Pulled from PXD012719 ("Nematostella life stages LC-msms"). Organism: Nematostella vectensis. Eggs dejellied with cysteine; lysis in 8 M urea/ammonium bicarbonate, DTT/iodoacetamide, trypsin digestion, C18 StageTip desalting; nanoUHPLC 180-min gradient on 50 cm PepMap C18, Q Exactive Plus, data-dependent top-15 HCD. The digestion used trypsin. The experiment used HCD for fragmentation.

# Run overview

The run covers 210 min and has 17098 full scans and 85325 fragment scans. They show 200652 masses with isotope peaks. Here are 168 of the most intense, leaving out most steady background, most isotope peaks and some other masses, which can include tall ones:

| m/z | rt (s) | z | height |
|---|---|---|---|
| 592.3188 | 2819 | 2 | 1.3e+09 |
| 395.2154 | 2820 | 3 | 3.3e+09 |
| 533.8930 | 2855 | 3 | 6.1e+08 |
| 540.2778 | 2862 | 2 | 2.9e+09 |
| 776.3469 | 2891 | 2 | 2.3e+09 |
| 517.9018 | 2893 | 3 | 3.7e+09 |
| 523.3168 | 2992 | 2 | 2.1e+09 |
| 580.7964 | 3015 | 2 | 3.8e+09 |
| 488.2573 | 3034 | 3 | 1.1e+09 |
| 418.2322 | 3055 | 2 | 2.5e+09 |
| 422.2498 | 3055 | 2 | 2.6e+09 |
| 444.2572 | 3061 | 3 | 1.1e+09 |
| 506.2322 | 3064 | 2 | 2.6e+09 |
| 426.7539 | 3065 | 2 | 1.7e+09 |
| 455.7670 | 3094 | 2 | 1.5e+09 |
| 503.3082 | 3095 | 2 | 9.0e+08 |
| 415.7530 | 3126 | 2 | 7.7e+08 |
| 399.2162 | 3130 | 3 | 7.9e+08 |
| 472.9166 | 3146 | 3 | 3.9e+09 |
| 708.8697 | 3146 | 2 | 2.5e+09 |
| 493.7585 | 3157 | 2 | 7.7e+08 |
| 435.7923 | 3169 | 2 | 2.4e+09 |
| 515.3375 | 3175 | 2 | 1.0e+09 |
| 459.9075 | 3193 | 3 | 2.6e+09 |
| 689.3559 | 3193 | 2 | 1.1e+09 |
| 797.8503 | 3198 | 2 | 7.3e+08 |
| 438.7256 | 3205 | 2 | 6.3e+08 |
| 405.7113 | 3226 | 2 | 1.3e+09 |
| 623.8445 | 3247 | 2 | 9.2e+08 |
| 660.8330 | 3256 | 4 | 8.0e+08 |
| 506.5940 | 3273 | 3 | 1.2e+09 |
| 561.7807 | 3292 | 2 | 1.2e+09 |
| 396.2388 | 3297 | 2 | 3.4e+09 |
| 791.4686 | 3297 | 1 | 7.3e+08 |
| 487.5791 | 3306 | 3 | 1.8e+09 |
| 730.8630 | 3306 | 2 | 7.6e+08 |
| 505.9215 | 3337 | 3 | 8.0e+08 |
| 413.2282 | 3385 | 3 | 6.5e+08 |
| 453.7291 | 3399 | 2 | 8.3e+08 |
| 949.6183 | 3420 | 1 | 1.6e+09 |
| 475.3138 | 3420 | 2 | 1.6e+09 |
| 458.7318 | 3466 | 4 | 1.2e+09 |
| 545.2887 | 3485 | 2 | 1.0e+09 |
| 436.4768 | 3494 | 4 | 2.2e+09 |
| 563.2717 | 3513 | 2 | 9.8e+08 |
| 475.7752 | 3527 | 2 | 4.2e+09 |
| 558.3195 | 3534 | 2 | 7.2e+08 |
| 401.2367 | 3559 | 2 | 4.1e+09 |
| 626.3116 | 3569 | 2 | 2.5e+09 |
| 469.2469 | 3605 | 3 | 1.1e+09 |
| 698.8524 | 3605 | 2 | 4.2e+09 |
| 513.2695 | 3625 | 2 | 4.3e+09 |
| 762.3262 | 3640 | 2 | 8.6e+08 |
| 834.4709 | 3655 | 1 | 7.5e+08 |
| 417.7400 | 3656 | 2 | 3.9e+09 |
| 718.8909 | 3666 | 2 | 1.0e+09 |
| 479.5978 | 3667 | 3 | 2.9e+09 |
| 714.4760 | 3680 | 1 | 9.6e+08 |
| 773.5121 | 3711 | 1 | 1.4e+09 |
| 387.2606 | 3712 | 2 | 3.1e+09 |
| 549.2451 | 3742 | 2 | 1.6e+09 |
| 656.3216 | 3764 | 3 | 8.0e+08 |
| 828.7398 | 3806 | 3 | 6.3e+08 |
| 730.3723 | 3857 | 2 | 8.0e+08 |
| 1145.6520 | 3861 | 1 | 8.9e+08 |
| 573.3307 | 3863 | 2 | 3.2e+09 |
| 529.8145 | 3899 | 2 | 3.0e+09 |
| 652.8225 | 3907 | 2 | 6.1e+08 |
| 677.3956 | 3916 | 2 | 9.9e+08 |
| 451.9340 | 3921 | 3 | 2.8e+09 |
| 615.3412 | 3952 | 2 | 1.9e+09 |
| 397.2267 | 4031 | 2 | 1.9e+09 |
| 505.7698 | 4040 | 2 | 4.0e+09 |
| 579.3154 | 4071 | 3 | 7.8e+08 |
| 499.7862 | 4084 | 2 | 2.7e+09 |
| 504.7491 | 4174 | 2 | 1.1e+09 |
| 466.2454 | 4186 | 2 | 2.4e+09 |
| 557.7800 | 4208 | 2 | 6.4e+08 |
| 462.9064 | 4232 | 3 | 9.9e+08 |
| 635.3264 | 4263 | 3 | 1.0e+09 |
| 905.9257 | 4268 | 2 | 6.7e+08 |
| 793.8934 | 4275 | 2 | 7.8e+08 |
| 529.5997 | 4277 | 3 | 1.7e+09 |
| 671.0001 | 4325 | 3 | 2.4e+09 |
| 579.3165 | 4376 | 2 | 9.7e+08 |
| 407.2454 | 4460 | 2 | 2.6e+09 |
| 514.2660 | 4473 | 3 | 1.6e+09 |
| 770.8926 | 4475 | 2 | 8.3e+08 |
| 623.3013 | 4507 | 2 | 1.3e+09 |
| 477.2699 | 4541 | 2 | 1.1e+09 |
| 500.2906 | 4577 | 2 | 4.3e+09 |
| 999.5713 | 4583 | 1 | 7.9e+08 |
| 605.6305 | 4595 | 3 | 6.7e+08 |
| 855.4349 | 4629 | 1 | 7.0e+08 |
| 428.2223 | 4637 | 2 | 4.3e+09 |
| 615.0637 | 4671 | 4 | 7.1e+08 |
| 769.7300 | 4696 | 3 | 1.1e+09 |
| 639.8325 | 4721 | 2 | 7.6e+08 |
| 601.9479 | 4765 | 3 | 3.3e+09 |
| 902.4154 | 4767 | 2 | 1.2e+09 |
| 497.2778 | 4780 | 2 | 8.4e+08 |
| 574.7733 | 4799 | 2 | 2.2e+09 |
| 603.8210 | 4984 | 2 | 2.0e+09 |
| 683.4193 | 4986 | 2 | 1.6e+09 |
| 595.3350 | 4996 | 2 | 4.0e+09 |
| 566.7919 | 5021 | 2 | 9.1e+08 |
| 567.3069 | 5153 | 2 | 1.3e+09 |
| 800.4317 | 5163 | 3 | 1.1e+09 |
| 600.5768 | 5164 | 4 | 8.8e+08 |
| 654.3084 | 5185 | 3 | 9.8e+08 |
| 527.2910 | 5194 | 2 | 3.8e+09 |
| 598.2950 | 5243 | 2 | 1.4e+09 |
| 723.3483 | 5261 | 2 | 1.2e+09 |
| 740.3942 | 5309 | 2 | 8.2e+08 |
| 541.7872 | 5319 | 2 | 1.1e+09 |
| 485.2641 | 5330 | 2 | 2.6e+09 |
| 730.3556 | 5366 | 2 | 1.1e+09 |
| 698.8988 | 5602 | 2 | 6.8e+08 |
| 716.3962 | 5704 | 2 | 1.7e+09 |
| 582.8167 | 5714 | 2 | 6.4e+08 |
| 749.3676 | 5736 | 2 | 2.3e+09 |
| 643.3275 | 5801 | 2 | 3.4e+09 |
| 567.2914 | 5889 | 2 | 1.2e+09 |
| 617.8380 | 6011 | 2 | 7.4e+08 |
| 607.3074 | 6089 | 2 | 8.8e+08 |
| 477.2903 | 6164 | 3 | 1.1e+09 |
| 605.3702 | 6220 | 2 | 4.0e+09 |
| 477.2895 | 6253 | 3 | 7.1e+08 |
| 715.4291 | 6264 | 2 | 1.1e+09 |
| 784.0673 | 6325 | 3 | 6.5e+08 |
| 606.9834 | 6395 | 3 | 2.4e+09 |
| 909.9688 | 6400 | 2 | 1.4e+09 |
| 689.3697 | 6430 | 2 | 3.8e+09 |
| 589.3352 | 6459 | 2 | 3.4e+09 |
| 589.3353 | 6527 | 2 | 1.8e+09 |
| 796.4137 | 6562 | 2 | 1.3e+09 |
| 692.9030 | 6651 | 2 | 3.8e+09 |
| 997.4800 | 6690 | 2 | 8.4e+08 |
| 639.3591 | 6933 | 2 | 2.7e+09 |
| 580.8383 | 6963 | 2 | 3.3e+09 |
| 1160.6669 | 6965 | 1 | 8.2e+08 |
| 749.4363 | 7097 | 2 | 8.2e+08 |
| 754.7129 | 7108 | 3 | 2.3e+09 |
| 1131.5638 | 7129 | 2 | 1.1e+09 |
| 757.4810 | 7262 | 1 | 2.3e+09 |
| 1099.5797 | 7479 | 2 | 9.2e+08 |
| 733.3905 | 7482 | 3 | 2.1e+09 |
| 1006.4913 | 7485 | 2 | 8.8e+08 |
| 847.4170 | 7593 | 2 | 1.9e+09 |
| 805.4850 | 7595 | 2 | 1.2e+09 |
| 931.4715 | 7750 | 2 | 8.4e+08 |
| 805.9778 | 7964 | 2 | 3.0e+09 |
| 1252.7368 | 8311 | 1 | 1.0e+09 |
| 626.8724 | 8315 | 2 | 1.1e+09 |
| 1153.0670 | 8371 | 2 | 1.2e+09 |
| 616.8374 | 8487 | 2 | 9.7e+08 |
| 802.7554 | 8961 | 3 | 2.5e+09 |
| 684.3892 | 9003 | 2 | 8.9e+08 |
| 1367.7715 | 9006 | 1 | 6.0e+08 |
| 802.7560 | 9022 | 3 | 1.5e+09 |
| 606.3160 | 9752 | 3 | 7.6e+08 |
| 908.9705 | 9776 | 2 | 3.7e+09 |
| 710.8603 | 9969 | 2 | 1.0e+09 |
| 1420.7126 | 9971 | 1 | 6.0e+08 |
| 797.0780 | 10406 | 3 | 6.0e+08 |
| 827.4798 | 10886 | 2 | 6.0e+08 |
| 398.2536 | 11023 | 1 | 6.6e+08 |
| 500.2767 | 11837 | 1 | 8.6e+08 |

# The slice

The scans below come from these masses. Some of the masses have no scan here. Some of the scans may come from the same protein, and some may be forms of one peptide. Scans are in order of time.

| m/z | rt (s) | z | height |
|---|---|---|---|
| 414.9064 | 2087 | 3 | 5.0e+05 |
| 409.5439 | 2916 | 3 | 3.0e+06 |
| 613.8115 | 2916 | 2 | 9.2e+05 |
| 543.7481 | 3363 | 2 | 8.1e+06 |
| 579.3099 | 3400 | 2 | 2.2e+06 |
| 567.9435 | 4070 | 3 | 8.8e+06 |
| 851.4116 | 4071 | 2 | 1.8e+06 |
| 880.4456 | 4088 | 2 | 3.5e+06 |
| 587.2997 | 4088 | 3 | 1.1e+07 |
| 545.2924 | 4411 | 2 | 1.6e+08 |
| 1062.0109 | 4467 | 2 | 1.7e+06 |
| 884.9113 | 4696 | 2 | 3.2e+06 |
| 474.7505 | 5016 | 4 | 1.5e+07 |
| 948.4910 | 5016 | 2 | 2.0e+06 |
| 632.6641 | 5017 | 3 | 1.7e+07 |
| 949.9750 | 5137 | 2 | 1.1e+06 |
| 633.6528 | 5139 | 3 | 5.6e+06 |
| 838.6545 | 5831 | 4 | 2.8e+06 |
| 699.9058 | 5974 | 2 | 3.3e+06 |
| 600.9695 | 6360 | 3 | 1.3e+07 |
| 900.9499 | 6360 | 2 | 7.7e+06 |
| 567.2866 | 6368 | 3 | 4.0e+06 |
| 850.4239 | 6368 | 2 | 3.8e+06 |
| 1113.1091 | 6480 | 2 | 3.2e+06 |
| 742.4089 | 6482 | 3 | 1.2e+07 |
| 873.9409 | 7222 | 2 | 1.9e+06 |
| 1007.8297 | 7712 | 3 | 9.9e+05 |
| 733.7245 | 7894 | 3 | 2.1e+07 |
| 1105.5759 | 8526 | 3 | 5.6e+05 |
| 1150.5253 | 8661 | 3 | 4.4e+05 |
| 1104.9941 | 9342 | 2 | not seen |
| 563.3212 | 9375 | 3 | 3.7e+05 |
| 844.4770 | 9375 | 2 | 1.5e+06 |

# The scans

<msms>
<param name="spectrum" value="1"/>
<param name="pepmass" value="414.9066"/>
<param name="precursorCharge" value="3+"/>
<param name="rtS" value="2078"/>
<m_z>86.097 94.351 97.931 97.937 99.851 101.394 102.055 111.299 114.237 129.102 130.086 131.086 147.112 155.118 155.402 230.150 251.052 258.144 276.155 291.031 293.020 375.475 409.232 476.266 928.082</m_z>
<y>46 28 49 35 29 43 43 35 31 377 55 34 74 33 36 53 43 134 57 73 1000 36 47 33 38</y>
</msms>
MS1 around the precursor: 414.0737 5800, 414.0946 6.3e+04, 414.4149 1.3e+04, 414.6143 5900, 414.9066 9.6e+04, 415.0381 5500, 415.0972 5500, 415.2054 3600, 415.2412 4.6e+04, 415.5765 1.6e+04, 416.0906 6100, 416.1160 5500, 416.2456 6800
Peak labels: no ion series assigned
Likeliest peptide: none found

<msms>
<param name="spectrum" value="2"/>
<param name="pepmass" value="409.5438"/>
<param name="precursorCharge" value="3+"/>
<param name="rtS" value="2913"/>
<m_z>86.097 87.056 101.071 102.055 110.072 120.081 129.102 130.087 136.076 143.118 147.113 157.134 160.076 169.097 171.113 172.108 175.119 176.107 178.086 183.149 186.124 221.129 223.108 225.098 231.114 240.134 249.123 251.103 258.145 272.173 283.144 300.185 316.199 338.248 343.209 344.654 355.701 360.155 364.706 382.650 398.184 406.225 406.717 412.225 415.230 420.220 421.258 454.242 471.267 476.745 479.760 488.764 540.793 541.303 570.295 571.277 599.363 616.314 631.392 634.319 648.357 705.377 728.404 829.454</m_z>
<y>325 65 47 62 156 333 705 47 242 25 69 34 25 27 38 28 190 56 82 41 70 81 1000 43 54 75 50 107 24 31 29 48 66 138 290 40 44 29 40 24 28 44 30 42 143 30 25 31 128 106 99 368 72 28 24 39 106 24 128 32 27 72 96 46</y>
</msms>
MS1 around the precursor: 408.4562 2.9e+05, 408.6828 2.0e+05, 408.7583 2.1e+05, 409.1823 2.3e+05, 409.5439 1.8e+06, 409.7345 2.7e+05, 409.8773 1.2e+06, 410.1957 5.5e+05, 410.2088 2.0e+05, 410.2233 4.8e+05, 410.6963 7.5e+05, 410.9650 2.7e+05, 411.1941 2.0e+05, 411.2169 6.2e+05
Peak labels:
y1 +R	175.119
y3 +PA	343.209
y3^2	172.108
y4 +Q	471.267
y5 +K	599.363
y5^2	300.185
y6 +E	728.404
y6^2	364.706
y7 +T	829.454
y7^2	415.230
y8^2 +F	488.764
y9^2 +Y	570.295
b2 +SY	251.103
y4-NH3	454.242
y6-H2O^2	355.701
y7-H2O^2	406.225
y7-NH3^2	406.717
y8-H2O^2	479.760
a2	223.108
int. PA	169.097
int. FT-CO	221.129
int. FT-H2O	231.114
int. EK-H2O	240.134
int. FT	249.123
int. EK	258.145
immonium Q	101.071
immonium E	102.055
immonium F	120.081
immonium Y	136.076
Likeliest peptide: SYFTEKQPAR
Estimated confidence: high, 99%
From: 2-iminobutanoate/2-iminopropanoate deaminase (NEMVEDRAFT_v1g242360, A7S2C7)

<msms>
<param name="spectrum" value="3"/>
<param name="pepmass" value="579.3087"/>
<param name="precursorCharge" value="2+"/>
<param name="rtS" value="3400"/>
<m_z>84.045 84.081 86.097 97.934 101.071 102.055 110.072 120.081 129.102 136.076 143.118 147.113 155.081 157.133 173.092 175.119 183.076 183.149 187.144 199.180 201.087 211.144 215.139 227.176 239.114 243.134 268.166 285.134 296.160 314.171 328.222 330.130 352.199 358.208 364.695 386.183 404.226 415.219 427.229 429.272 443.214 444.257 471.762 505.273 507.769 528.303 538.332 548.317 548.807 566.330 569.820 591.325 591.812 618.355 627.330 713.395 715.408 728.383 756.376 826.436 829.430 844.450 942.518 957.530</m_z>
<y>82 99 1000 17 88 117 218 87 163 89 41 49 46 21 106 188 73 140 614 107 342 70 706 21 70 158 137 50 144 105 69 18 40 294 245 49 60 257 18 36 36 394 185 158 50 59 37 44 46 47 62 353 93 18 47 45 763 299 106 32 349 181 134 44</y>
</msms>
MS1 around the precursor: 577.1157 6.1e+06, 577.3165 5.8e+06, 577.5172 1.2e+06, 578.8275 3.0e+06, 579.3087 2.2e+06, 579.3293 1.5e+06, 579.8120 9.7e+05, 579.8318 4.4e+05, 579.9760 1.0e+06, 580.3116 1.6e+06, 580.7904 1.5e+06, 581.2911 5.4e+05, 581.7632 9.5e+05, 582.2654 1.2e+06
Peak labels:
y1 +R	175.119
y4 +SAA	404.226
y5 +T	505.273
y6 +I	618.355
y7 +P	715.408
y7^2	358.208
y8 +E	844.450
y9 +I	957.530
b2 +EA	201.087
b3 +I	314.171
b4 +E	443.214
y8-H2O	826.436
b2-H2O	183.076
b3-H2O	296.160
a1	102.055
a2	173.092
a4	415.219
immonium E-H2O	84.045
immonium L/I	86.097
Likeliest peptide: EAIEPITSAAR
Estimated confidence: fairly high, 90%
From: Gamma-soluble NSF attachment protein (NEMVEDRAFT_v1g245363, A7SHU4)

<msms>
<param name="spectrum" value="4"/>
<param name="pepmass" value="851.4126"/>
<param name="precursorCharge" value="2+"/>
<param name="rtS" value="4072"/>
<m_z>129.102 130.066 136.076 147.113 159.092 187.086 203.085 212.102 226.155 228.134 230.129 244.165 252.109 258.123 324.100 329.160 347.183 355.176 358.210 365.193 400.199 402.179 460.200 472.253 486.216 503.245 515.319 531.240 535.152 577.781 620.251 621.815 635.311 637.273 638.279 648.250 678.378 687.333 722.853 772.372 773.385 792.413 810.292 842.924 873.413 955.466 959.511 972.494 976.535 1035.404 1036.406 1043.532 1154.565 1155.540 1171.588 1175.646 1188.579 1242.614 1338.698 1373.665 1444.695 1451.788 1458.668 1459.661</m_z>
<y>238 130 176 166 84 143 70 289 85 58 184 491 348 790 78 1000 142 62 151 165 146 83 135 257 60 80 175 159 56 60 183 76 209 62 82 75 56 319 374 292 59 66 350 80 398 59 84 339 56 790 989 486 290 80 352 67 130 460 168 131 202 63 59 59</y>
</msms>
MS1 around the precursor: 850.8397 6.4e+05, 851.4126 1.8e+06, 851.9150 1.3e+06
Peak labels:
y1 +K	147.113
y2 +P	244.165
y3 +N	358.210
y4 +N	472.253
y5 +Y	635.311
y6 +H	772.372
y7 +T	873.413
y8 +V	972.494
y9 +A	1043.532
y10 +Q	1171.588
y11 +A	1242.614
y11^2	621.815
y12 +M	1373.665
y12^2	687.333
y13 +A	1444.695
y13^2	722.853
b2 +AW	258.123
b3 +A	329.160
b4 +M	460.200
b5 +A	531.240
b13	1458.668
y1-H2O	129.102
y2-H2O	226.155
y8-NH3	955.466
y10-NH3	1154.565
y10-NH3^2	577.781
a2	230.129
a5	503.245
int. AM	203.085
int. NP	212.102
int. THY	402.179
immonium Y	136.076
immonium W	159.092
b13 13C	1459.661
Likeliest peptide: AWAMAQAVTHYNNPK
Estimated confidence: high, 99%
From: pyridoxal 5'-phosphate synthase (glutamine hydrolyzing) (NEMVEDRAFT_v1g194582, A7SXL5)

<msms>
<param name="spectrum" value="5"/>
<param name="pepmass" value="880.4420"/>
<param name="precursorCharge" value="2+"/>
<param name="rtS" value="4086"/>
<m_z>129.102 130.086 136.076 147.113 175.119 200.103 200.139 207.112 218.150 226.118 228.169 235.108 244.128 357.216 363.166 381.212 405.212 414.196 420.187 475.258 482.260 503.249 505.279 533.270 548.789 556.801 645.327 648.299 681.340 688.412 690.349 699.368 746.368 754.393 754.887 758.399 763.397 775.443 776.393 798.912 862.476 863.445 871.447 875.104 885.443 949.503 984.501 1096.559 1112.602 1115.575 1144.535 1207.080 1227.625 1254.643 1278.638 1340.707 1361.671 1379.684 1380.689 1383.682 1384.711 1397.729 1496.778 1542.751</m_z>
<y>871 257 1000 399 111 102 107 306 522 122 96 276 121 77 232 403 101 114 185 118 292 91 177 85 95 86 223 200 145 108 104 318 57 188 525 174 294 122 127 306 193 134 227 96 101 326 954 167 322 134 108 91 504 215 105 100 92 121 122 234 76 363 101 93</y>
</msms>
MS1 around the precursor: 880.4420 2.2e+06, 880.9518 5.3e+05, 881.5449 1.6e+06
Peak labels:
y1 +K	147.113
y2 +A	218.150
y3 +Y	381.212
y4 +T	482.260
y5 +Y	645.327
y8 +PEL	984.501
y9 +K	1112.602
y9^2	556.801
y10 +D	1227.625
y11 +L	1340.707
y12 +G	1397.729
y12^2	699.368
y13^2 +Q	763.397
y14^2 +A	798.912
b2 +YA	235.108
b3 +Q	363.166
b4 +G	420.187
b5 +L	533.270
b6 +D	648.299
b7 +K	776.393
b10 +PEL	1115.575
b11 +Y	1278.638
b12 +T	1379.684
b12^2	690.349
b13 +Y	1542.751
y1-H2O	129.102
y1-NH3	130.086
y2-H2O	200.139
y13-H2O^2	754.393
y13-NH3^2	754.887
b12-H2O	1361.671
b12-H2O^2	681.340
a2	207.112
a5	505.279
precursor-H2O^2	871.447
int. AQ	200.103
int. DK	244.128
int. QGLD	414.196
int. PELY	503.249
immonium Y	136.076
b12 13C	1380.689
Likeliest peptide: YAQGLDKPELYTYAK
Estimated confidence: fairly high, 90%
From: pyridoxal 5'-phosphate synthase (glutamine hydrolyzing) (NEMVEDRAFT_v1g194582, A7SXL5)

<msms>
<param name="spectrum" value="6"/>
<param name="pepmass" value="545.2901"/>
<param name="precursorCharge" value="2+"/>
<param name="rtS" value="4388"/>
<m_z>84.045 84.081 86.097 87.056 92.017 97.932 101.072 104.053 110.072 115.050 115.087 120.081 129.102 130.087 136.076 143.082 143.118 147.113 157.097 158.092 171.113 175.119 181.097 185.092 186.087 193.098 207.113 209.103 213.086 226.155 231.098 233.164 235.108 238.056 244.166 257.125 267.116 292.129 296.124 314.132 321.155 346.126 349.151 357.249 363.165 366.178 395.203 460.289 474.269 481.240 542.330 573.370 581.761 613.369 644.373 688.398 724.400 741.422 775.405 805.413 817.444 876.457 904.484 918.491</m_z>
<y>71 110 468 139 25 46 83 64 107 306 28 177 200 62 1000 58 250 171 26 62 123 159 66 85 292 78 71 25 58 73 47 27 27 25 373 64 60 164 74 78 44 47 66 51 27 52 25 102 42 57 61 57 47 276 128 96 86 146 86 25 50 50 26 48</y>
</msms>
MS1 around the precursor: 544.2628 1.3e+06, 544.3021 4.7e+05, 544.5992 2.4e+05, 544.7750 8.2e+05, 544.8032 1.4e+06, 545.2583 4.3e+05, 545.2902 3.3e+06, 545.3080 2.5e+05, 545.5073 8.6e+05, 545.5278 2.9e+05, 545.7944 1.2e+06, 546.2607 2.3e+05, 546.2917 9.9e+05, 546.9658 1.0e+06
Peak labels:
y1 +K	147.113
y2 +P	244.166
y3 +L	357.249
y5 +AN	542.330
y6 +A	613.369
y7 +Q	741.422
y8 +Y	904.484
b1 +[Carbamyl]-A	115.050
b2 +A	186.087
b3 +Y	349.151
y1-H2O	129.102
y1-NH3	130.087
y2-H2O	226.155
y7-NH3	724.400
a1	87.056
a2	158.092
a3	321.155
int. AA-CO	115.087
int. AA	143.082
int. AY-CO	207.113
int. AY	235.108
int. AAN	257.125
int. YQ	292.129
int. AYQ	363.165
immonium Q-NH3	84.045
immonium K-NH3	84.081
immonium L/I	86.097
immonium Q	101.072
immonium Y	136.076
Likeliest peptide: [Carbamyl]-AAYQAANLPK
Estimated confidence: fairly high, 85%
From: 2-iminobutanoate/2-iminopropanoate deaminase (NEMVEDRAFT_v1g242360, A7S2C7)

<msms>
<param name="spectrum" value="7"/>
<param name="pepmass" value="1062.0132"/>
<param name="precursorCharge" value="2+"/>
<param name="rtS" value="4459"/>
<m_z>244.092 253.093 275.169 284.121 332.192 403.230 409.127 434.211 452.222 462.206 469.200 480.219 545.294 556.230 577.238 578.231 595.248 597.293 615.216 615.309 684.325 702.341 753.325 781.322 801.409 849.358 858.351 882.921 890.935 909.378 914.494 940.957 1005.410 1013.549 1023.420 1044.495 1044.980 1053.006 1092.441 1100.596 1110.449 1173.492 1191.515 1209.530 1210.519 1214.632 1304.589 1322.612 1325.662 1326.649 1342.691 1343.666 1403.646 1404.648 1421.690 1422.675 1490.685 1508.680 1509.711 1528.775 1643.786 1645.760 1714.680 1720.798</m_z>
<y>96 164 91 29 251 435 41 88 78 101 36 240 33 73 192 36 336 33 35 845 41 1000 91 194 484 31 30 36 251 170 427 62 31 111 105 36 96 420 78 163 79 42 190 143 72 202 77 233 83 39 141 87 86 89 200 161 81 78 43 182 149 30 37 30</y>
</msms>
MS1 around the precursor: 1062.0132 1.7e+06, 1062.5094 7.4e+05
Peak labels:
y3 +GAK	275.169
y4 +G	332.192
y5 +A	403.230
y7 +PD	615.309
y8 +S	702.341
y9 +V	801.409
y10 +I	914.494
y11 +V	1013.549
y12 +S	1100.596
y13 +N	1214.632
y14 +Q	1342.691
y15 +W	1528.775
y16 +D	1643.786
y17^2 +H	890.935
b2 +EN	244.092
b4 +VH	480.219
b5 +D	595.248
b6 +W	781.322
b7 +Q	909.378
b8 +N	1023.420
b9 +S	1110.449
b10 +V	1209.530
b11 +I	1322.612
b12 +V	1421.690
b15 +SPD	1720.798
y7-H2O	597.293
y8-H2O	684.325
y14-NH3	1325.662
b4-H2O	462.206
b5-H2O	577.238
b5-NH3	578.231
b8-H2O	1005.410
b9-H2O	1092.441
b10-H2O	1191.515
b11-H2O	1304.589
b12-H2O	1403.646
b12-NH3	1404.648
b13-H2O	1490.685
a4	452.222
precursor-H2O^2	1053.006
int. HD	253.093
int. PDA	284.121
Likeliest peptide: ENVHDWQNSVIVSPDAGGAK
Estimated confidence: high, 99%
From: ribose-phosphate diphosphokinase (NEMVEDRAFT_v1g180130, A7RNC7)

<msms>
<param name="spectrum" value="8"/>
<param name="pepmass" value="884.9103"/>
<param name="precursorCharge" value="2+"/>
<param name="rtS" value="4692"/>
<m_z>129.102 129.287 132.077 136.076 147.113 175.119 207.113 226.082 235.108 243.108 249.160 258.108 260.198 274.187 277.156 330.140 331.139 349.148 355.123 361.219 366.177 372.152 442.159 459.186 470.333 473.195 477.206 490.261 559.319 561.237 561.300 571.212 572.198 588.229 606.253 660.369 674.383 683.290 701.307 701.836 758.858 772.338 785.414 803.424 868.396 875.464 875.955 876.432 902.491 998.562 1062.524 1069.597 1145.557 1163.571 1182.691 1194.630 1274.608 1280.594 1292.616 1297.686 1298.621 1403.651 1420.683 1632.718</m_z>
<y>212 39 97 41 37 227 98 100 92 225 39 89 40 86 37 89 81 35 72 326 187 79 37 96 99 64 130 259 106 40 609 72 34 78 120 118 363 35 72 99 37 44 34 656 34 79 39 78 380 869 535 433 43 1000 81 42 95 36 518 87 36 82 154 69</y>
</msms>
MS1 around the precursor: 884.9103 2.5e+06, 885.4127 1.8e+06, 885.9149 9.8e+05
Peak labels:
y1 +R	175.119
y2 +V	274.187
y3 +S	361.219
y4 +E	490.261
y5 +A	561.300
y6 +I	674.383
y7 +E	803.424
y8 +V	902.491
y9 +C[Carbamidomethyl]	1062.524
y10 +T	1163.571
y11 +E	1292.616
y12 +Q	1420.683
b2 +FS	235.108
b3 +N	349.148
b4 +Q	477.206
b5 +E	606.253
y7-H2O	785.414
y10-H2O	1145.557
y11-H2O	1274.608
y12-NH3	1403.651
y12-H2O^2	701.836
y13-H2O^2	758.858
b3-H2O	331.139
a2	207.113
int. NQ	243.108
int. QE	258.108
int. SNQ	330.140
int. NQE	372.152
int. SNQE	459.186
int. NQET	473.195
Likeliest peptide: FSNQETC[Carbamidomethyl]VEIAESVR
Estimated confidence: high, 99%
From: ribose-phosphate diphosphokinase (NEMVEDRAFT_v1g180130, A7RNC7)

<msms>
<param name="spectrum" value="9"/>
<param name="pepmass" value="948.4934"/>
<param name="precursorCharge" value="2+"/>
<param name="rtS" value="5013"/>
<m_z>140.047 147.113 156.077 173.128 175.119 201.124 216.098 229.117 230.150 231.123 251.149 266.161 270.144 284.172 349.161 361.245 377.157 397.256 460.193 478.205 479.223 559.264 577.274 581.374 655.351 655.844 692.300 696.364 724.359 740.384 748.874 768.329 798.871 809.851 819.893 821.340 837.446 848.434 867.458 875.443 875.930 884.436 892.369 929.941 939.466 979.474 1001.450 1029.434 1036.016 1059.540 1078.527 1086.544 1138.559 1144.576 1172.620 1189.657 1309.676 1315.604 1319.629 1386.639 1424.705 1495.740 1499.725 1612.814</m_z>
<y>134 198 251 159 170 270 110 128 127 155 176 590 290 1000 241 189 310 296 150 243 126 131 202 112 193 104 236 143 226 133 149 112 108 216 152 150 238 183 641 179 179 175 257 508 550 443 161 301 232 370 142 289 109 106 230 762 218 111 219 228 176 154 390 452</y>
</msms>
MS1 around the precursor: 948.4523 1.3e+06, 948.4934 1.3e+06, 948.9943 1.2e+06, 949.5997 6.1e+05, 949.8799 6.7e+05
Peak labels:
y1 +K	147.113
y2 +H	284.172
y3 +I	397.256
y5 +AL	581.374
y9	1059.540
y10 +L	1172.620
y11 +H	1309.676
y11^2	655.351
y12 +D	1424.705
y13 +A	1495.740
y15^2 +SI	848.434
b2 +VT	201.124
b7	724.359
b8 +L	837.446
b12	1315.604
b13 +A	1386.639
b14 +L	1499.725
b15 +I	1612.814
b16^2 +H	875.443
y2-H2O	266.161
b3-H2O	270.144
a2	173.128
a7	696.364
Likeliest peptide: VTSIADHLNC[Carbamidomethyl]GFALIHK
Estimated confidence: high, 99%
From: ribose-phosphate diphosphokinase (NEMVEDRAFT_v1g180130, A7RNC7)

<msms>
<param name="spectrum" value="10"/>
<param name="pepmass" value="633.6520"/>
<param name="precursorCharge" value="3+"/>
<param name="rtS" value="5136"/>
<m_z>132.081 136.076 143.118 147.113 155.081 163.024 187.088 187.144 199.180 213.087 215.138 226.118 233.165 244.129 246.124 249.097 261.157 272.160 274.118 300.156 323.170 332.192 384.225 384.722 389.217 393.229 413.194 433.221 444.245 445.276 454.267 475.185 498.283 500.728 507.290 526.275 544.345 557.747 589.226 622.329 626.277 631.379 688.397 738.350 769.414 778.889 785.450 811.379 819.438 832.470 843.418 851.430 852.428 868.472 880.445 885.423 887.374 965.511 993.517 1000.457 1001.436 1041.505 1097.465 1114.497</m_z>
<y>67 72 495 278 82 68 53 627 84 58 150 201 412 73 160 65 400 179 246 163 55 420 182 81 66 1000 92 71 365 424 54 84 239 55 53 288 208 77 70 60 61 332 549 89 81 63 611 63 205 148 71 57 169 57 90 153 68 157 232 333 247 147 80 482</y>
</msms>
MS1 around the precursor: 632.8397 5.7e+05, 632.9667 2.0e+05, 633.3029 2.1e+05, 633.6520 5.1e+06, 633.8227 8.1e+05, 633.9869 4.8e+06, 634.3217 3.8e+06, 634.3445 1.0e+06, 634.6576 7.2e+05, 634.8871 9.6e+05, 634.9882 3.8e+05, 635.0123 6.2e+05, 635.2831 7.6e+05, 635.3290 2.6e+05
Peak labels:
y1 +K	147.113
y3 +AN	332.192
y4 +L	445.276
y5 +V	544.345
y6 +S	631.379
y7 +G	688.397
y8 +P	785.450
y8^2	393.229
b2 +LF	261.157
b3 +Q	389.217
b4 +H	526.275
b6 +PD	738.350
b7 +F	885.423
b8 +D	1000.457
b8^2	500.728
b9 +N	1114.497
b9^2	557.747
y2-NH3	244.129
y8-H2O^2	384.225
b9-NH3	1097.465
b11-NH3^2	626.277
b15-NH3^2	811.379
a2	233.165
a4	498.283
int. PG	155.081
int. PD	213.087
int. FQH	413.194
int. PGSVL	454.267
int. PDFD	475.185
int. PDFDN	589.226
Likeliest peptide: LFQHPDFDNPGSVLANK
Estimated confidence: high, 99%
From: Eukaryotic translation initiation factor 2A (NEMVEDRAFT_v1g243561, A7S8G4)

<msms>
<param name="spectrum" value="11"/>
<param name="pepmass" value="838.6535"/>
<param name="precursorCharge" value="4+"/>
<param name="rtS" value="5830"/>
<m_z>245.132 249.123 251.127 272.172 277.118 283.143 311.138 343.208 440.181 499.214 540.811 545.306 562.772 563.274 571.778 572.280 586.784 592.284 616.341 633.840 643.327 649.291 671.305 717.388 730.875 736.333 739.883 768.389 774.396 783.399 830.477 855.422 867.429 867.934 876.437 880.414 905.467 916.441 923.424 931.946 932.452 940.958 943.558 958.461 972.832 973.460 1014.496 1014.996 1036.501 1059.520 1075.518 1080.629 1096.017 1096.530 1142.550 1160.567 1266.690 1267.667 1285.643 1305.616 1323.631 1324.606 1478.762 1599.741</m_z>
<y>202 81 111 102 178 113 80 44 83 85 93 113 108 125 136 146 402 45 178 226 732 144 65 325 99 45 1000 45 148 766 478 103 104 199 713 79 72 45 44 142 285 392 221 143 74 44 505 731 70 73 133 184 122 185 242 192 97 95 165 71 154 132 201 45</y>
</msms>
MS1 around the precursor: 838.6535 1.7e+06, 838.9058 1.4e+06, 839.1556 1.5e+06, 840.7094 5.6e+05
Peak labels:
y2 +PR	272.172
y3 +A	343.208
y5 +TT	545.306
y6 +A	616.341
y7 +T	717.388
y8 +L	830.477
y9 +I	943.558
y10 +H	1080.629
y10^2	540.811
y12 +GE	1266.690
y12^2	633.840
y14 +PD	1478.762
y14^2	739.883
y15^2 +S	783.399
y16^2 +W	876.437
y17^2 +E	940.958
y18^2 +F	1014.496
y19^2 +Y	1096.017
b2 +MI	245.132
b9	958.461
b10 +T	1059.520
b11 +T	1160.567
b12 +Y	1323.631
b14 +FE	1599.741
y14-H2O^2	730.875
y15-H2O^2	774.396
y16-H2O^2	867.429
y16-NH3^2	867.934
y17-H2O^2	931.946
y17-NH3^2	932.452
y24-H2O^2	1324.606
b11-H2O	1142.550
b11-H2O^2	571.778
b11-NH3^2	572.280
b12-H2O	1305.616
int. FE-CO	249.123
int. FE	277.118
int. YF-CO	283.143
int. YF	311.138
int. YFE	440.181
int. PQASD	499.214
int. PDGEHI	649.291
y18^2 13C	1014.996
Likeliest peptide: MISKPQASDTTYFEWSPDGEHILTATTAPR with an M+1 precursor
Estimated confidence: high, 99%
From: Eukaryotic translation initiation factor 2A (NEMVEDRAFT_v1g243561, A7S8G4)

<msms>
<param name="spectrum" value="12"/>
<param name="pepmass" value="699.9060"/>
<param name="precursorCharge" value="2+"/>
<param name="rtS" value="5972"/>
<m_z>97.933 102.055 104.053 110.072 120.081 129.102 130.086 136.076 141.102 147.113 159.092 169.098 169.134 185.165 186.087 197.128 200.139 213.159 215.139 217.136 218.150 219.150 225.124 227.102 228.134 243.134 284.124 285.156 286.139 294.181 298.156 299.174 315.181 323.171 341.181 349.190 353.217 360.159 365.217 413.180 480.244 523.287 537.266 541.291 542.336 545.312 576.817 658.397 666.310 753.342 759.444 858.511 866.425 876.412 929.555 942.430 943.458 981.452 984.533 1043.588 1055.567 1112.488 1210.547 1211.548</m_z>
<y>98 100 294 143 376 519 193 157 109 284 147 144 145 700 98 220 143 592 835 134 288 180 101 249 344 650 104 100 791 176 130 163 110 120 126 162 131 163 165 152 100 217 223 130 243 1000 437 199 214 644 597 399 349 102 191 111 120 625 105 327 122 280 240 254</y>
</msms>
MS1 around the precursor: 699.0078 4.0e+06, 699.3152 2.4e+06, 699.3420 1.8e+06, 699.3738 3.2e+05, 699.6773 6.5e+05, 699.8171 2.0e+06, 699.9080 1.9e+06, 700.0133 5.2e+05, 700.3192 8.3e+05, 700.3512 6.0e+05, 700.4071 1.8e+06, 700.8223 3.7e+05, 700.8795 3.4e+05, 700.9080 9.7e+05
Peak labels:
y1 +K	147.113
y2 +A	218.150
y3 +M	349.190
y5 +PV	545.312
y6 +I	658.397
y7 +T	759.444
y8 +V	858.511
y9 +A	929.555
y10 +N	1043.588
b2 +EI	243.134
y1-H2O	129.102
y1-NH3	130.086
y2-H2O	200.139
b2-H2O	225.124
b5-H2O	523.287
a1	102.055
a2	215.139
int. NAV	285.156
int. INA	299.174
immonium M	104.053
Likeliest peptide: EIINAVTIPVMAK
Estimated confidence: high, 99%
From: pyridoxal 5'-phosphate synthase (glutamine hydrolyzing) (NEMVEDRAFT_v1g194582, A7SXL5)

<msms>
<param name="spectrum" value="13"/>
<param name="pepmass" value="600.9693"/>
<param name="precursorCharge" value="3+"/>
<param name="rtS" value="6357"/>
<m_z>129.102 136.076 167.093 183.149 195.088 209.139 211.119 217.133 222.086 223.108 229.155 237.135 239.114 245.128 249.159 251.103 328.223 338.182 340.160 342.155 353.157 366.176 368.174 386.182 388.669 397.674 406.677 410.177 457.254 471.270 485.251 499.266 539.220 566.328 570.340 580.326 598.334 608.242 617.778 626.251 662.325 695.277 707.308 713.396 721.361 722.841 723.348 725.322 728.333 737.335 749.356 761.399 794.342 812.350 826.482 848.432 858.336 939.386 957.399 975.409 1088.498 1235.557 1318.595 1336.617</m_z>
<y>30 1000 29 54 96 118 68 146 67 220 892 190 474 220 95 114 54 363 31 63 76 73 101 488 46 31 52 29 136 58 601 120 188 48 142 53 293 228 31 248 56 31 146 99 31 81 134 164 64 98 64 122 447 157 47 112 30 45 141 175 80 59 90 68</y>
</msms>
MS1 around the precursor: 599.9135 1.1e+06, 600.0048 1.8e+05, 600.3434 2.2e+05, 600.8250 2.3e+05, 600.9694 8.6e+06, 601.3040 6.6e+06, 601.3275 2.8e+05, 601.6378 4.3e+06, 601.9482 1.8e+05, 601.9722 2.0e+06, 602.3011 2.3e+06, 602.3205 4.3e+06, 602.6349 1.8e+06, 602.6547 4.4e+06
Peak labels:
y2 +PL	229.155
y3 +V	328.223
y5 +TH	566.328
y6 +F	713.396
y7 +L	826.482
b2 +TH	239.114
b3 +N	353.157
b4 +G	410.177
b5 +E	539.220
b6 +S	626.251
b7 +V	725.322
b8 +S	812.350
b8^2	406.677
b9 +Y	975.409
b10 +L	1088.498
b11 +F	1235.557
b12 +T	1336.617
b13^2 +H	737.335
b6-H2O	608.242
b7-H2O	707.308
b8-H2O	794.342
b8-H2O^2	397.674
b9-H2O	957.399
b12-H2O	1318.595
b13-H2O^2	728.333
a2	211.119
int. HV-CO	209.139
int. SY-CO	223.108
int. HV	237.135
int. SY	251.103
int. THV	338.182
int. FTH-H2O	368.174
int. FTH	386.182
int. FTHV	485.251
int. LFTH	499.266
immonium Y	136.076
Likeliest peptide: THNGESVSYLFTHVPL
Estimated confidence: high, 99%
From: ribose-phosphate diphosphokinase (NEMVEDRAFT_v1g180130, A7RNC7)

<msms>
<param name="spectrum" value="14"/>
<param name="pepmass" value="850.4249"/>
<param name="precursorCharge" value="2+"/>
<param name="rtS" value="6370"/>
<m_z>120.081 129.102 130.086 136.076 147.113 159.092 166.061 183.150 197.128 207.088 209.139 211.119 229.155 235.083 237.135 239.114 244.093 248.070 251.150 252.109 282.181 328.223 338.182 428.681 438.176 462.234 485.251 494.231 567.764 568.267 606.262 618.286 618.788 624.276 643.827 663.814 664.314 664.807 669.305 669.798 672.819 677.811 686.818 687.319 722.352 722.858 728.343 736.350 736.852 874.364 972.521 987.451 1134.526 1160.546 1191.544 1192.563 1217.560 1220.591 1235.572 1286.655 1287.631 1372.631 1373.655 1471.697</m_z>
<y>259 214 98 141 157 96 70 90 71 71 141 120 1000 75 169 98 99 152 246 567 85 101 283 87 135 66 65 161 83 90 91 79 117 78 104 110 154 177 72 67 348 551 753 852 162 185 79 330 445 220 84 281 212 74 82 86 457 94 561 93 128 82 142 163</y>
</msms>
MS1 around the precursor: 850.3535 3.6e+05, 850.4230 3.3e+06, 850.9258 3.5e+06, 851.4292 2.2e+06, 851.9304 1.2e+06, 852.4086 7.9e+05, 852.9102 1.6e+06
Against scan 13, the neutral mass is about 101.05 Da lighter. The peaks in common include scan 13's y2 and y3. Shifted by that mass: that scan's b3 to 252.109 (b2 here), b5 to 438.176 (b4 here), b7 to 624.276 (b6 here), b9 to 874.364 (b8 here), b10 to 987.451 (b9 here).
Peak labels:
y2 +PL	229.155
y3 +V	328.223
b2 +HN	252.109
b4 +GE	438.176
b6 +SV	624.276
b8 +SY	874.364
b9 +L	987.451
b9^2	494.231
b10 +F	1134.526
b10^2	567.764
b11 +T	1235.572
b11^2	618.286
b12 +H	1372.631
b12^2	686.818
b13 +V	1471.697
b13^2	736.350
b2-NH3	235.083
b6-H2O	606.262
b8-H2O^2	428.681
b11-H2O	1217.560
b12-H2O^2	677.811
int. VP	197.128
int. HV-CO	209.139
int. TH-CO	211.119
int. HV	237.135
int. TH	239.114
int. THV	338.182
int. FTHV	485.251
immonium F	120.081
immonium Y	136.076
b10^2 13C	568.267
b11^2 13C	618.788
b12^2 13C	687.319
b13^2 13C	736.852
Likeliest peptide: HNGESVSYLFTHVPL
Estimated confidence: high, 99%
From: ribose-phosphate diphosphokinase (NEMVEDRAFT_v1g180130, A7RNC7)

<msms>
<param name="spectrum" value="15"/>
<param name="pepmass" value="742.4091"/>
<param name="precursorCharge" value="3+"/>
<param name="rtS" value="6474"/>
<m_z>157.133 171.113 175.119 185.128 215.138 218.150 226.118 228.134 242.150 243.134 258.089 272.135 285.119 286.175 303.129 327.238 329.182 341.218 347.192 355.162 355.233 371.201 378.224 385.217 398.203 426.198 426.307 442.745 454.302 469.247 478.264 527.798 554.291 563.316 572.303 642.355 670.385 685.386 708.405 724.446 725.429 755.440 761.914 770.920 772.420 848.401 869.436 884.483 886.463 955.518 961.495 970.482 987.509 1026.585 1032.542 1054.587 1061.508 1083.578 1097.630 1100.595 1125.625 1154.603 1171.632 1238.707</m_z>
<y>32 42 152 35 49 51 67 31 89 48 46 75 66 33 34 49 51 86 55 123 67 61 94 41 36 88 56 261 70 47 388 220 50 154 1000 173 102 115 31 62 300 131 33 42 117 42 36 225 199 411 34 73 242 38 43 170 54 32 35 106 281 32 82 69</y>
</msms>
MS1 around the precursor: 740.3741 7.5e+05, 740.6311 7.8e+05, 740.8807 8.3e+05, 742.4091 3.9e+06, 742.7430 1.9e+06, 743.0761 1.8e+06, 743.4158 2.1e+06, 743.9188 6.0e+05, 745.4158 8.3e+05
Peak labels:
y2 +AK	218.150
y3 +E	347.192
y5 +PQ	572.303
y6 +I	685.386
y7 +S	772.420
y8 +N	886.463
y9 +T	987.509
y10 +I	1100.595
y11 +A	1171.632
b3 +RLD	385.217
b6 +GSI	642.355
b7 +I	755.440
b7^2	378.224
b8 +E	884.483
b8^2	442.745
b9 +A	955.518
b9^2	478.264
b10 +V	1054.587
b10^2	527.798
b11 +A	1125.625
b11^2	563.316
b12 +I	1238.707
b13^2 +T	670.385
b15^2 +NS	770.920
y3-H2O	329.182
y5-H2O	554.291
y8-NH3	869.436
y9-NH3	970.482
y11-NH3	1154.603
b15-H2O^2	761.914
a11	1097.630
int. AI-CO	157.133
int. AV	171.113
int. AI	185.128
int. IT	215.138
int. PQ	226.118
int. AVA	242.150
int. IE	243.134
int. TNS-H2O	285.119
int. AIT	286.175
int. TNS	303.129
int. PQE	355.162
int. AVAI	355.233
int. PQEA	426.198
Likeliest peptide: RLDGSIIEAVAITNSIPQEAK
Estimated confidence: high, 99%
From: ribose-phosphate diphosphokinase (NEMVEDRAFT_v1g180130, A7RNC7)

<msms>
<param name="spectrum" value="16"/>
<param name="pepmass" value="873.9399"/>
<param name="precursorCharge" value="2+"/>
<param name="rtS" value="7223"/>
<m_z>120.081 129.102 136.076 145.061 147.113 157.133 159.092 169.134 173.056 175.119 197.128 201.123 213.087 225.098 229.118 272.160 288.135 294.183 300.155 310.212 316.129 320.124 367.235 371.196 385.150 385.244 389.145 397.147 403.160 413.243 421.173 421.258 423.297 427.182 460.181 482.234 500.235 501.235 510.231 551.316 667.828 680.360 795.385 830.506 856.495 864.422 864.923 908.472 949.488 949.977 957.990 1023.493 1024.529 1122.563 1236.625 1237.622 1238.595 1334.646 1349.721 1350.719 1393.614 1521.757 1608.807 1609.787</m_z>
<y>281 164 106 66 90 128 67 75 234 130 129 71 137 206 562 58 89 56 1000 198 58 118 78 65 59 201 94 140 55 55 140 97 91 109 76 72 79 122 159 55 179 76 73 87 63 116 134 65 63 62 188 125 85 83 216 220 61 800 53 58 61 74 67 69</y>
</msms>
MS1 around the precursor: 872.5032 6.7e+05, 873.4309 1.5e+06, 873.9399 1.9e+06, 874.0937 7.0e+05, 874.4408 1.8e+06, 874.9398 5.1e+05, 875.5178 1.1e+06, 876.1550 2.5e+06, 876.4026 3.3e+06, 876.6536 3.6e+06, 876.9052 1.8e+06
Peak labels:
y1 +K	147.113
y2 +F	294.183
y5 +SGI	551.316
y6 +E	680.360
y7 +D	795.385
y8 +I	908.472
y9 +D	1023.493
y10 +V	1122.563
y12 +PD	1334.646
y12^2	667.828
b2 +LD	229.118
b3 +A	300.155
b4 +I	413.243
y1-H2O	129.102
a2	201.123
a3	272.160
a4	385.244
int. SG	145.061
int. PD	213.087
int. PDVD	427.182
immonium F	120.081
Likeliest peptide: LDAIPDVDIDESGIFK
Estimated confidence: high, 99%
From: 14 kDa phosphohistidine phosphatase (NEMVEDRAFT_v1g125085, A7SNS5)

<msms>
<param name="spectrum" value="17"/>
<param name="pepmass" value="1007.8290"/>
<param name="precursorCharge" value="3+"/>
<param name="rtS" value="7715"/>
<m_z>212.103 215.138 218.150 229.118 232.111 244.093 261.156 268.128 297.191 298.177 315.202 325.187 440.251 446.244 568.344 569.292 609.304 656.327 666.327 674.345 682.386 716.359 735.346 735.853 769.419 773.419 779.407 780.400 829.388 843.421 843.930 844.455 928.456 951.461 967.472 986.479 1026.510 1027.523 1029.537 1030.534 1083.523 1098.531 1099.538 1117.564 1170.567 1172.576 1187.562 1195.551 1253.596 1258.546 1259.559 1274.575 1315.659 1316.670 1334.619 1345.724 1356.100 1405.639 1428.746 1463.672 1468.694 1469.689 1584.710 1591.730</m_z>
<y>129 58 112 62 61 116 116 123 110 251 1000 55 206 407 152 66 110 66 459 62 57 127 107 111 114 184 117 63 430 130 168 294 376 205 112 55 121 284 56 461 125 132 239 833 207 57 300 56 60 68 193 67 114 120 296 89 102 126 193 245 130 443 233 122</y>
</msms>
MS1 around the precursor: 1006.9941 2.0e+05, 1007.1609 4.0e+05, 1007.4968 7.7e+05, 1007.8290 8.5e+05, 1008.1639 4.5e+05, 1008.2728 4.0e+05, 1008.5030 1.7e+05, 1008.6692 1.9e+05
Peak labels:
y2 +AK	218.150
y3 +P	315.202
y4 +M	446.244
y5 +Y	609.304
y6 +G	666.327
y7 +Y	829.388
y8 +V	928.456
y9 +V	1027.523
y10 +C[Carbamidomethyl]	1187.562
y11 +F	1334.619
y12 +E	1463.672
y13 +Q	1591.730
b6	674.345
b7 +V	773.419
b8 +A	844.455
b9 +W	1030.534
b10 +S	1117.564
b12 +PT	1315.659
b13 +L	1428.746
b15^2 +QE	843.421
y3-H2O	297.191
y3-NH3	298.177
y17-H2O^2	986.479
b10-H2O	1099.538
int. TL	215.138
int. PTLQ	440.251
int. PTLQE	569.292
int. PTLQEF	716.359
b12 13C	1316.670
Likeliest peptide: KGPIYDVAWSPTLQEFC[Carbamidomethyl]VVYGYMPAK with an M+2 precursor
Estimated confidence: high, 99%
From: Eukaryotic translation initiation factor 2A (NEMVEDRAFT_v1g243561, A7S8G4)

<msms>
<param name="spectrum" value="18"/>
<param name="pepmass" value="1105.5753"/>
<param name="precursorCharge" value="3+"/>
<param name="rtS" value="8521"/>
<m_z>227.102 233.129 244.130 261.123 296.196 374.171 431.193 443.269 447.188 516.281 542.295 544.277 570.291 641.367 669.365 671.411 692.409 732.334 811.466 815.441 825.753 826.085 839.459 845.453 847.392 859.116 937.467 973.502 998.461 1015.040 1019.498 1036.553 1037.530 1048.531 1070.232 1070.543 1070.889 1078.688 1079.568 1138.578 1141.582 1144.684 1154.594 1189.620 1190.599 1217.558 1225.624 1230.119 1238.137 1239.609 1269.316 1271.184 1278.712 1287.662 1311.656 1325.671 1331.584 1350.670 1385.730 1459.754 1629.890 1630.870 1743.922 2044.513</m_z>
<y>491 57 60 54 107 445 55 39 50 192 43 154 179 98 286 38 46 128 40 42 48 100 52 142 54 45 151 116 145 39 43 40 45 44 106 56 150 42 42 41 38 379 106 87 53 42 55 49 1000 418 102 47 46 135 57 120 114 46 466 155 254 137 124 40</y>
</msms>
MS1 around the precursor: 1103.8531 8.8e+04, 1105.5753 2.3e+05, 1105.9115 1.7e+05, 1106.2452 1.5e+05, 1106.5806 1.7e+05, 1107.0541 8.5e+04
Peak labels:
y6	692.409
y10	1144.684
y14	1629.890
y14^2	815.441
y15 +N	1743.922
y17^2 +WV	1015.040
y18^2 +E	1079.568
y21^2 +PGY	1238.137
y22^2 +V	1287.662
y24^2 +PV	1385.730
b5	544.277
b8 +PVV	839.459
b23^2	1311.656
y18-H2O^2	1070.543
b11-H2O	1138.578
a5	516.281
a8	811.466
int. PVV	296.196
int. PEF	374.171
int. FPVV	443.269
int. PGYE	447.188
int. PEFPV	570.291
int. PEFPVV	669.365
int. PGYEWV	732.334
Likeliest peptide: GIPEFPVVPGYEWVNPC[Carbamidomethyl]LDPNKLAYIGLR with an M+1 precursor
Estimated confidence: fairly high, 90%
From: Arginase (NEMVEDRAFT_v1g241846, A7RZV8)

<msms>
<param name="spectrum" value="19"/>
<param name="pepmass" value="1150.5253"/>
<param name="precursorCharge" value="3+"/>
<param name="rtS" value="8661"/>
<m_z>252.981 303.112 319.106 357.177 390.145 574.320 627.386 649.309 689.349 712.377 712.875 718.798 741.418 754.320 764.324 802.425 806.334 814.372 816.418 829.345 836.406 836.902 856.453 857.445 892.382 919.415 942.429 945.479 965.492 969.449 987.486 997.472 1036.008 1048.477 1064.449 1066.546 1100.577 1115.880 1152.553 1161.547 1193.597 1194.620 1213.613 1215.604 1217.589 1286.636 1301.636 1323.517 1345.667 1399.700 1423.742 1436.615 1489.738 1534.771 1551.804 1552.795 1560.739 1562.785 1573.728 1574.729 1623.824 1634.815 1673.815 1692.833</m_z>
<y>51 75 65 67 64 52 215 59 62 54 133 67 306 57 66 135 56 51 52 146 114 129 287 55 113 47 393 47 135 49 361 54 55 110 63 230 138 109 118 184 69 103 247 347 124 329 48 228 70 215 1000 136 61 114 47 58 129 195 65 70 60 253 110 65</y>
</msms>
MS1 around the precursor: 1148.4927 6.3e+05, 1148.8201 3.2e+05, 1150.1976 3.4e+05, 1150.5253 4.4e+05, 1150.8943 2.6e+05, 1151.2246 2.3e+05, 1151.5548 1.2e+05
Peak labels:
y5	574.320
y6 +D	689.349
y7 +L	802.425
y8 +Y	965.492
y9 +T	1066.546
y10 +F	1213.613
y12 +PL	1423.742
y12^2	712.377
y13 +Q[Deamidated]	1552.795
y14 +A	1623.824
b5	649.309
b6 +D	764.324
b7 +Q	892.382
b9 +GD	1064.449
b12 +SDG	1323.517
b13 +I	1436.615
y13-H2O	1534.771
int. C[Carbamidomethyl]AA	303.112
int. ASC[Carbamidomethyl]	319.106
int. NEI	357.177
int. ASC[Carbamidomethyl]A	390.145
y12^2 13C	712.875
Likeliest peptide: VLEC[Carbamidomethyl]FDQGDSDGIASC[Carbamidomethyl]AAQ[Deamidated]PLFTYLDNEIAK with an M+1 precursor
Estimated confidence: medium, 80%
Other possibilities: VLEC[Carbamidomethyl]FDQGDSDGIASC[Carbamidomethyl]AAQPLFTYLDNEIAK with an M+2 precursor (very low, 10%)
A deamidated peptide is hard to tell from a heavier isotope of the unmodified one.
From: Gamma-soluble NSF attachment protein (NEMVEDRAFT_v1g245363, A7SHU4)

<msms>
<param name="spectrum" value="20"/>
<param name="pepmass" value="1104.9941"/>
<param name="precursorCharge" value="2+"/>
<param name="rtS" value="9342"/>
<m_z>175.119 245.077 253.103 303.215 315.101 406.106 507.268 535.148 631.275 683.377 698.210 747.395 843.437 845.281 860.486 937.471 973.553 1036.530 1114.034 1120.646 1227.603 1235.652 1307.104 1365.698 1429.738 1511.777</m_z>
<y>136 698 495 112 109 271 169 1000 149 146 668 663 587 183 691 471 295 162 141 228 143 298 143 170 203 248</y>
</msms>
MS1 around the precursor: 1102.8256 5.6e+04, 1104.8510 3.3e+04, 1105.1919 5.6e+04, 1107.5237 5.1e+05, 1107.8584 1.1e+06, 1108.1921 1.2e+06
Peak labels:
y2 +RK	303.215
y6	747.395
y7 +I	860.486
y8 +I	973.553
y9 +F	1120.646
y10 +D	1235.652
y12 +FE	1511.777
b3 +C[Pyro-carbamidomethyl]FD	406.106
b4 +E	535.148
b5 +Y	698.210
b6 +F	845.281
int. DE	245.077
Likeliest peptide: C[Pyro-carbamidomethyl]FDEYFEDFIISDELRK
Estimated confidence: medium, 70%
From: Cilia- and flagella-associated protein 300 (NEMVEDRAFT_v1g237431, A7SQG7), if the peptide is right

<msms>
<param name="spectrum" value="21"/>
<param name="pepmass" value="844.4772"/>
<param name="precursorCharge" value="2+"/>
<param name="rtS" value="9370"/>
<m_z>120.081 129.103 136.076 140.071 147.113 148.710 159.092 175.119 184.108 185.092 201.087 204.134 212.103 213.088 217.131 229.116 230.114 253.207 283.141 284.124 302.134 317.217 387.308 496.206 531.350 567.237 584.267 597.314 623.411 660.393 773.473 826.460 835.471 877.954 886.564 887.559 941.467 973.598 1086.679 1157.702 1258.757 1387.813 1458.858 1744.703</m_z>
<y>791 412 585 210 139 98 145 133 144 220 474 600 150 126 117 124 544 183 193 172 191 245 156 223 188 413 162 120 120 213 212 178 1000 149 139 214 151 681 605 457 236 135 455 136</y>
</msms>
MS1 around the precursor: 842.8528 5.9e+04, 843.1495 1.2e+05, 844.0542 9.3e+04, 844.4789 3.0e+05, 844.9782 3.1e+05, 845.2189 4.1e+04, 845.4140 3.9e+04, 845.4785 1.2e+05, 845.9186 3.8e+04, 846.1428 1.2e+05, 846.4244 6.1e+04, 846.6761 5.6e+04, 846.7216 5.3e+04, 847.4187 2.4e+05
Peak labels:
y1 +K	147.113
y2 +G	204.134
y3 +L	317.217
y5 +TL	531.350
y6 +E	660.393
y7 +L	773.473
y8 +L	886.564
y9 +S	973.598
y10 +L	1086.679
y11 +A	1157.702
y12 +T	1258.757
y13 +E	1387.813
y14 +A	1458.858
b2 +QT	230.114
y1-H2O	129.103
b2-H2O	212.103
b2-NH3	213.088
b3-H2O	283.141
b3-NH3	284.124
b6-H2O	584.267
precursor-H2O^2	835.471
int. AE	201.087
int. TAE	302.134
Likeliest peptide: QTAETALSLLETLLGK
Estimated confidence: high, 99%
From: Arginase (NEMVEDRAFT_v1g241846, A7RZV8)

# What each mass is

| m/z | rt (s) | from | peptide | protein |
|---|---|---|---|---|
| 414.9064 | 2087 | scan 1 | unknown | - |
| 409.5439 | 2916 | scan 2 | SYFTEKQPAR | 2-iminobutanoate/2-iminopropanoate deaminase (A7S2C7) |
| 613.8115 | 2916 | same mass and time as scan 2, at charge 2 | SYFTEKQPAR | 2-iminobutanoate/2-iminopropanoate deaminase (A7S2C7) |
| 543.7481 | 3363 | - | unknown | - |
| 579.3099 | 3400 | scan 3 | EAIEPITSAAR | Gamma-soluble NSF attachment protein (A7SHU4) |
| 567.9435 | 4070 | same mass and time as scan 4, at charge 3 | AWAMAQAVTHYNNPK | pyridoxal 5'-phosphate synthase (glutamine hydrolyzing) (A7SXL5) |
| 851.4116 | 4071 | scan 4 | AWAMAQAVTHYNNPK | pyridoxal 5'-phosphate synthase (glutamine hydrolyzing) (A7SXL5) |
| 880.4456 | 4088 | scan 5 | YAQGLDKPELYTYAK | pyridoxal 5'-phosphate synthase (glutamine hydrolyzing) (A7SXL5) |
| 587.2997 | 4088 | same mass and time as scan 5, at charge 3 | YAQGLDKPELYTYAK | pyridoxal 5'-phosphate synthase (glutamine hydrolyzing) (A7SXL5) |
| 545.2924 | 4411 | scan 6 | [Carbamyl]-AAYQAANLPK | 2-iminobutanoate/2-iminopropanoate deaminase (A7S2C7) |
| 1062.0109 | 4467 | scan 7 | ENVHDWQNSVIVSPDAGGAK | ribose-phosphate diphosphokinase (A7RNC7) |
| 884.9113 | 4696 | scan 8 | FSNQETC[Carbamidomethyl]VEIAESVR | ribose-phosphate diphosphokinase (A7RNC7) |
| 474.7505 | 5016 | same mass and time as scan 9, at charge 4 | VTSIADHLNC[Carbamidomethyl]GFALIHK | ribose-phosphate diphosphokinase (A7RNC7) |
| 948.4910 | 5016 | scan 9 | VTSIADHLNC[Carbamidomethyl]GFALIHK | ribose-phosphate diphosphokinase (A7RNC7) |
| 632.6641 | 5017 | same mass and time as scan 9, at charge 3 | VTSIADHLNC[Carbamidomethyl]GFALIHK | ribose-phosphate diphosphokinase (A7RNC7) |
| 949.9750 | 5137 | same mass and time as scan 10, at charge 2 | LFQHPDFDNPGSVLANK | Eukaryotic translation initiation factor 2A (A7S8G4) |
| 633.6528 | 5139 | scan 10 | LFQHPDFDNPGSVLANK | Eukaryotic translation initiation factor 2A (A7S8G4) |
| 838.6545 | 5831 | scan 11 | MISKPQASDTTYFEWSPDGEHILTATTAPR with an M+1 precursor | Eukaryotic translation initiation factor 2A (A7S8G4) |
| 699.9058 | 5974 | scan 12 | EIINAVTIPVMAK | pyridoxal 5'-phosphate synthase (glutamine hydrolyzing) (A7SXL5) |
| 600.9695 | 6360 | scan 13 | THNGESVSYLFTHVPL | ribose-phosphate diphosphokinase (A7RNC7) |
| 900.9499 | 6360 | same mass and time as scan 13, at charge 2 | THNGESVSYLFTHVPL | ribose-phosphate diphosphokinase (A7RNC7) |
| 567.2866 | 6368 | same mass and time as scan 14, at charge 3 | HNGESVSYLFTHVPL | ribose-phosphate diphosphokinase (A7RNC7) |
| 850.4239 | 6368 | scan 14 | HNGESVSYLFTHVPL | ribose-phosphate diphosphokinase (A7RNC7) |
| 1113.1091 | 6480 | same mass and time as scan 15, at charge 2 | RLDGSIIEAVAITNSIPQEAK | ribose-phosphate diphosphokinase (A7RNC7) |
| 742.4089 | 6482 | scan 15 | RLDGSIIEAVAITNSIPQEAK | ribose-phosphate diphosphokinase (A7RNC7) |
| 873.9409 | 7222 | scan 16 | LDAIPDVDIDESGIFK | 14 kDa phosphohistidine phosphatase (A7SNS5) |
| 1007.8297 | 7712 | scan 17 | KGPIYDVAWSPTLQEFC[Carbamidomethyl]VVYGYMPAK with an M+2 precursor | Eukaryotic translation initiation factor 2A (A7S8G4) |
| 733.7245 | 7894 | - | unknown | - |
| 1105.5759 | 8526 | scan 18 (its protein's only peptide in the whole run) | GIPEFPVVPGYEWVNPC[Carbamidomethyl]LDPNKLAYIGLR with an M+1 precursor | Arginase (A7RZV8) (rests on one peptide) |
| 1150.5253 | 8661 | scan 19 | VLEC[Carbamidomethyl]FDQGDSDGIASC[Carbamidomethyl]AAQ[Deamidated]PLFTYLDNEIAK with an M+1 precursor (uncertain) | Gamma-soluble NSF attachment protein (A7SHU4) |
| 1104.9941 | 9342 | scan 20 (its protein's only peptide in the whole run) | C[Pyro-carbamidomethyl]FDEYFEDFIISDELRK (uncertain) | Cilia- and flagella-associated protein 300 (A7SQG7), if the peptide is right (rests on one peptide) |
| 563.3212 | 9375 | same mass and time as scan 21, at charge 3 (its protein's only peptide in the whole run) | QTAETALSLLETLLGK | Arginase (A7RZV8) (rests on one peptide) |
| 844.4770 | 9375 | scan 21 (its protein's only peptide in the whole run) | QTAETALSLLETLLGK | Arginase (A7RZV8) (rests on one peptide) |

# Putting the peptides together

- Scans 2 and 6: 2 peptides of 2-iminobutanoate/2-iminopropanoate deaminase (NEMVEDRAFT_v1g242360, A7S2C7). These scans cover residues 98-117 of its 135 residues.
- Scans 3 and 19: 2 peptides of Gamma-soluble NSF attachment protein (NEMVEDRAFT_v1g245363, A7SHU4). These scans cover residues 155-165 and 241-271 of its 336 residues.
- Scans 4, 5 and 12: 3 peptides of pyridoxal 5'-phosphate synthase (glutamine hydrolyzing) (NEMVEDRAFT_v1g194582, A7SXL5). These scans cover residues 104-116, 208-222 and 283-297 of its 322 residues.
- Scans 7, 8, 9, 13, 14 and 15: 6 peptides of ribose-phosphate diphosphokinase (NEMVEDRAFT_v1g180130, A7RNC7). These scans cover residues 35-49, 157-176, 178-194, 260-280 and 303-318 of its 318 residues.
- Scans 10, 11 and 17: 3 peptides of Eukaryotic translation initiation factor 2A (NEMVEDRAFT_v1g243561, A7S8G4). These scans cover residues 200-216, 273-298 and 351-380 of its 572 residues.
- Scans 18 and 21: 2 peptides of Arginase (NEMVEDRAFT_v1g241846, A7RZV8). These scans cover residues 170-198 and 309-324 of its 345 residues.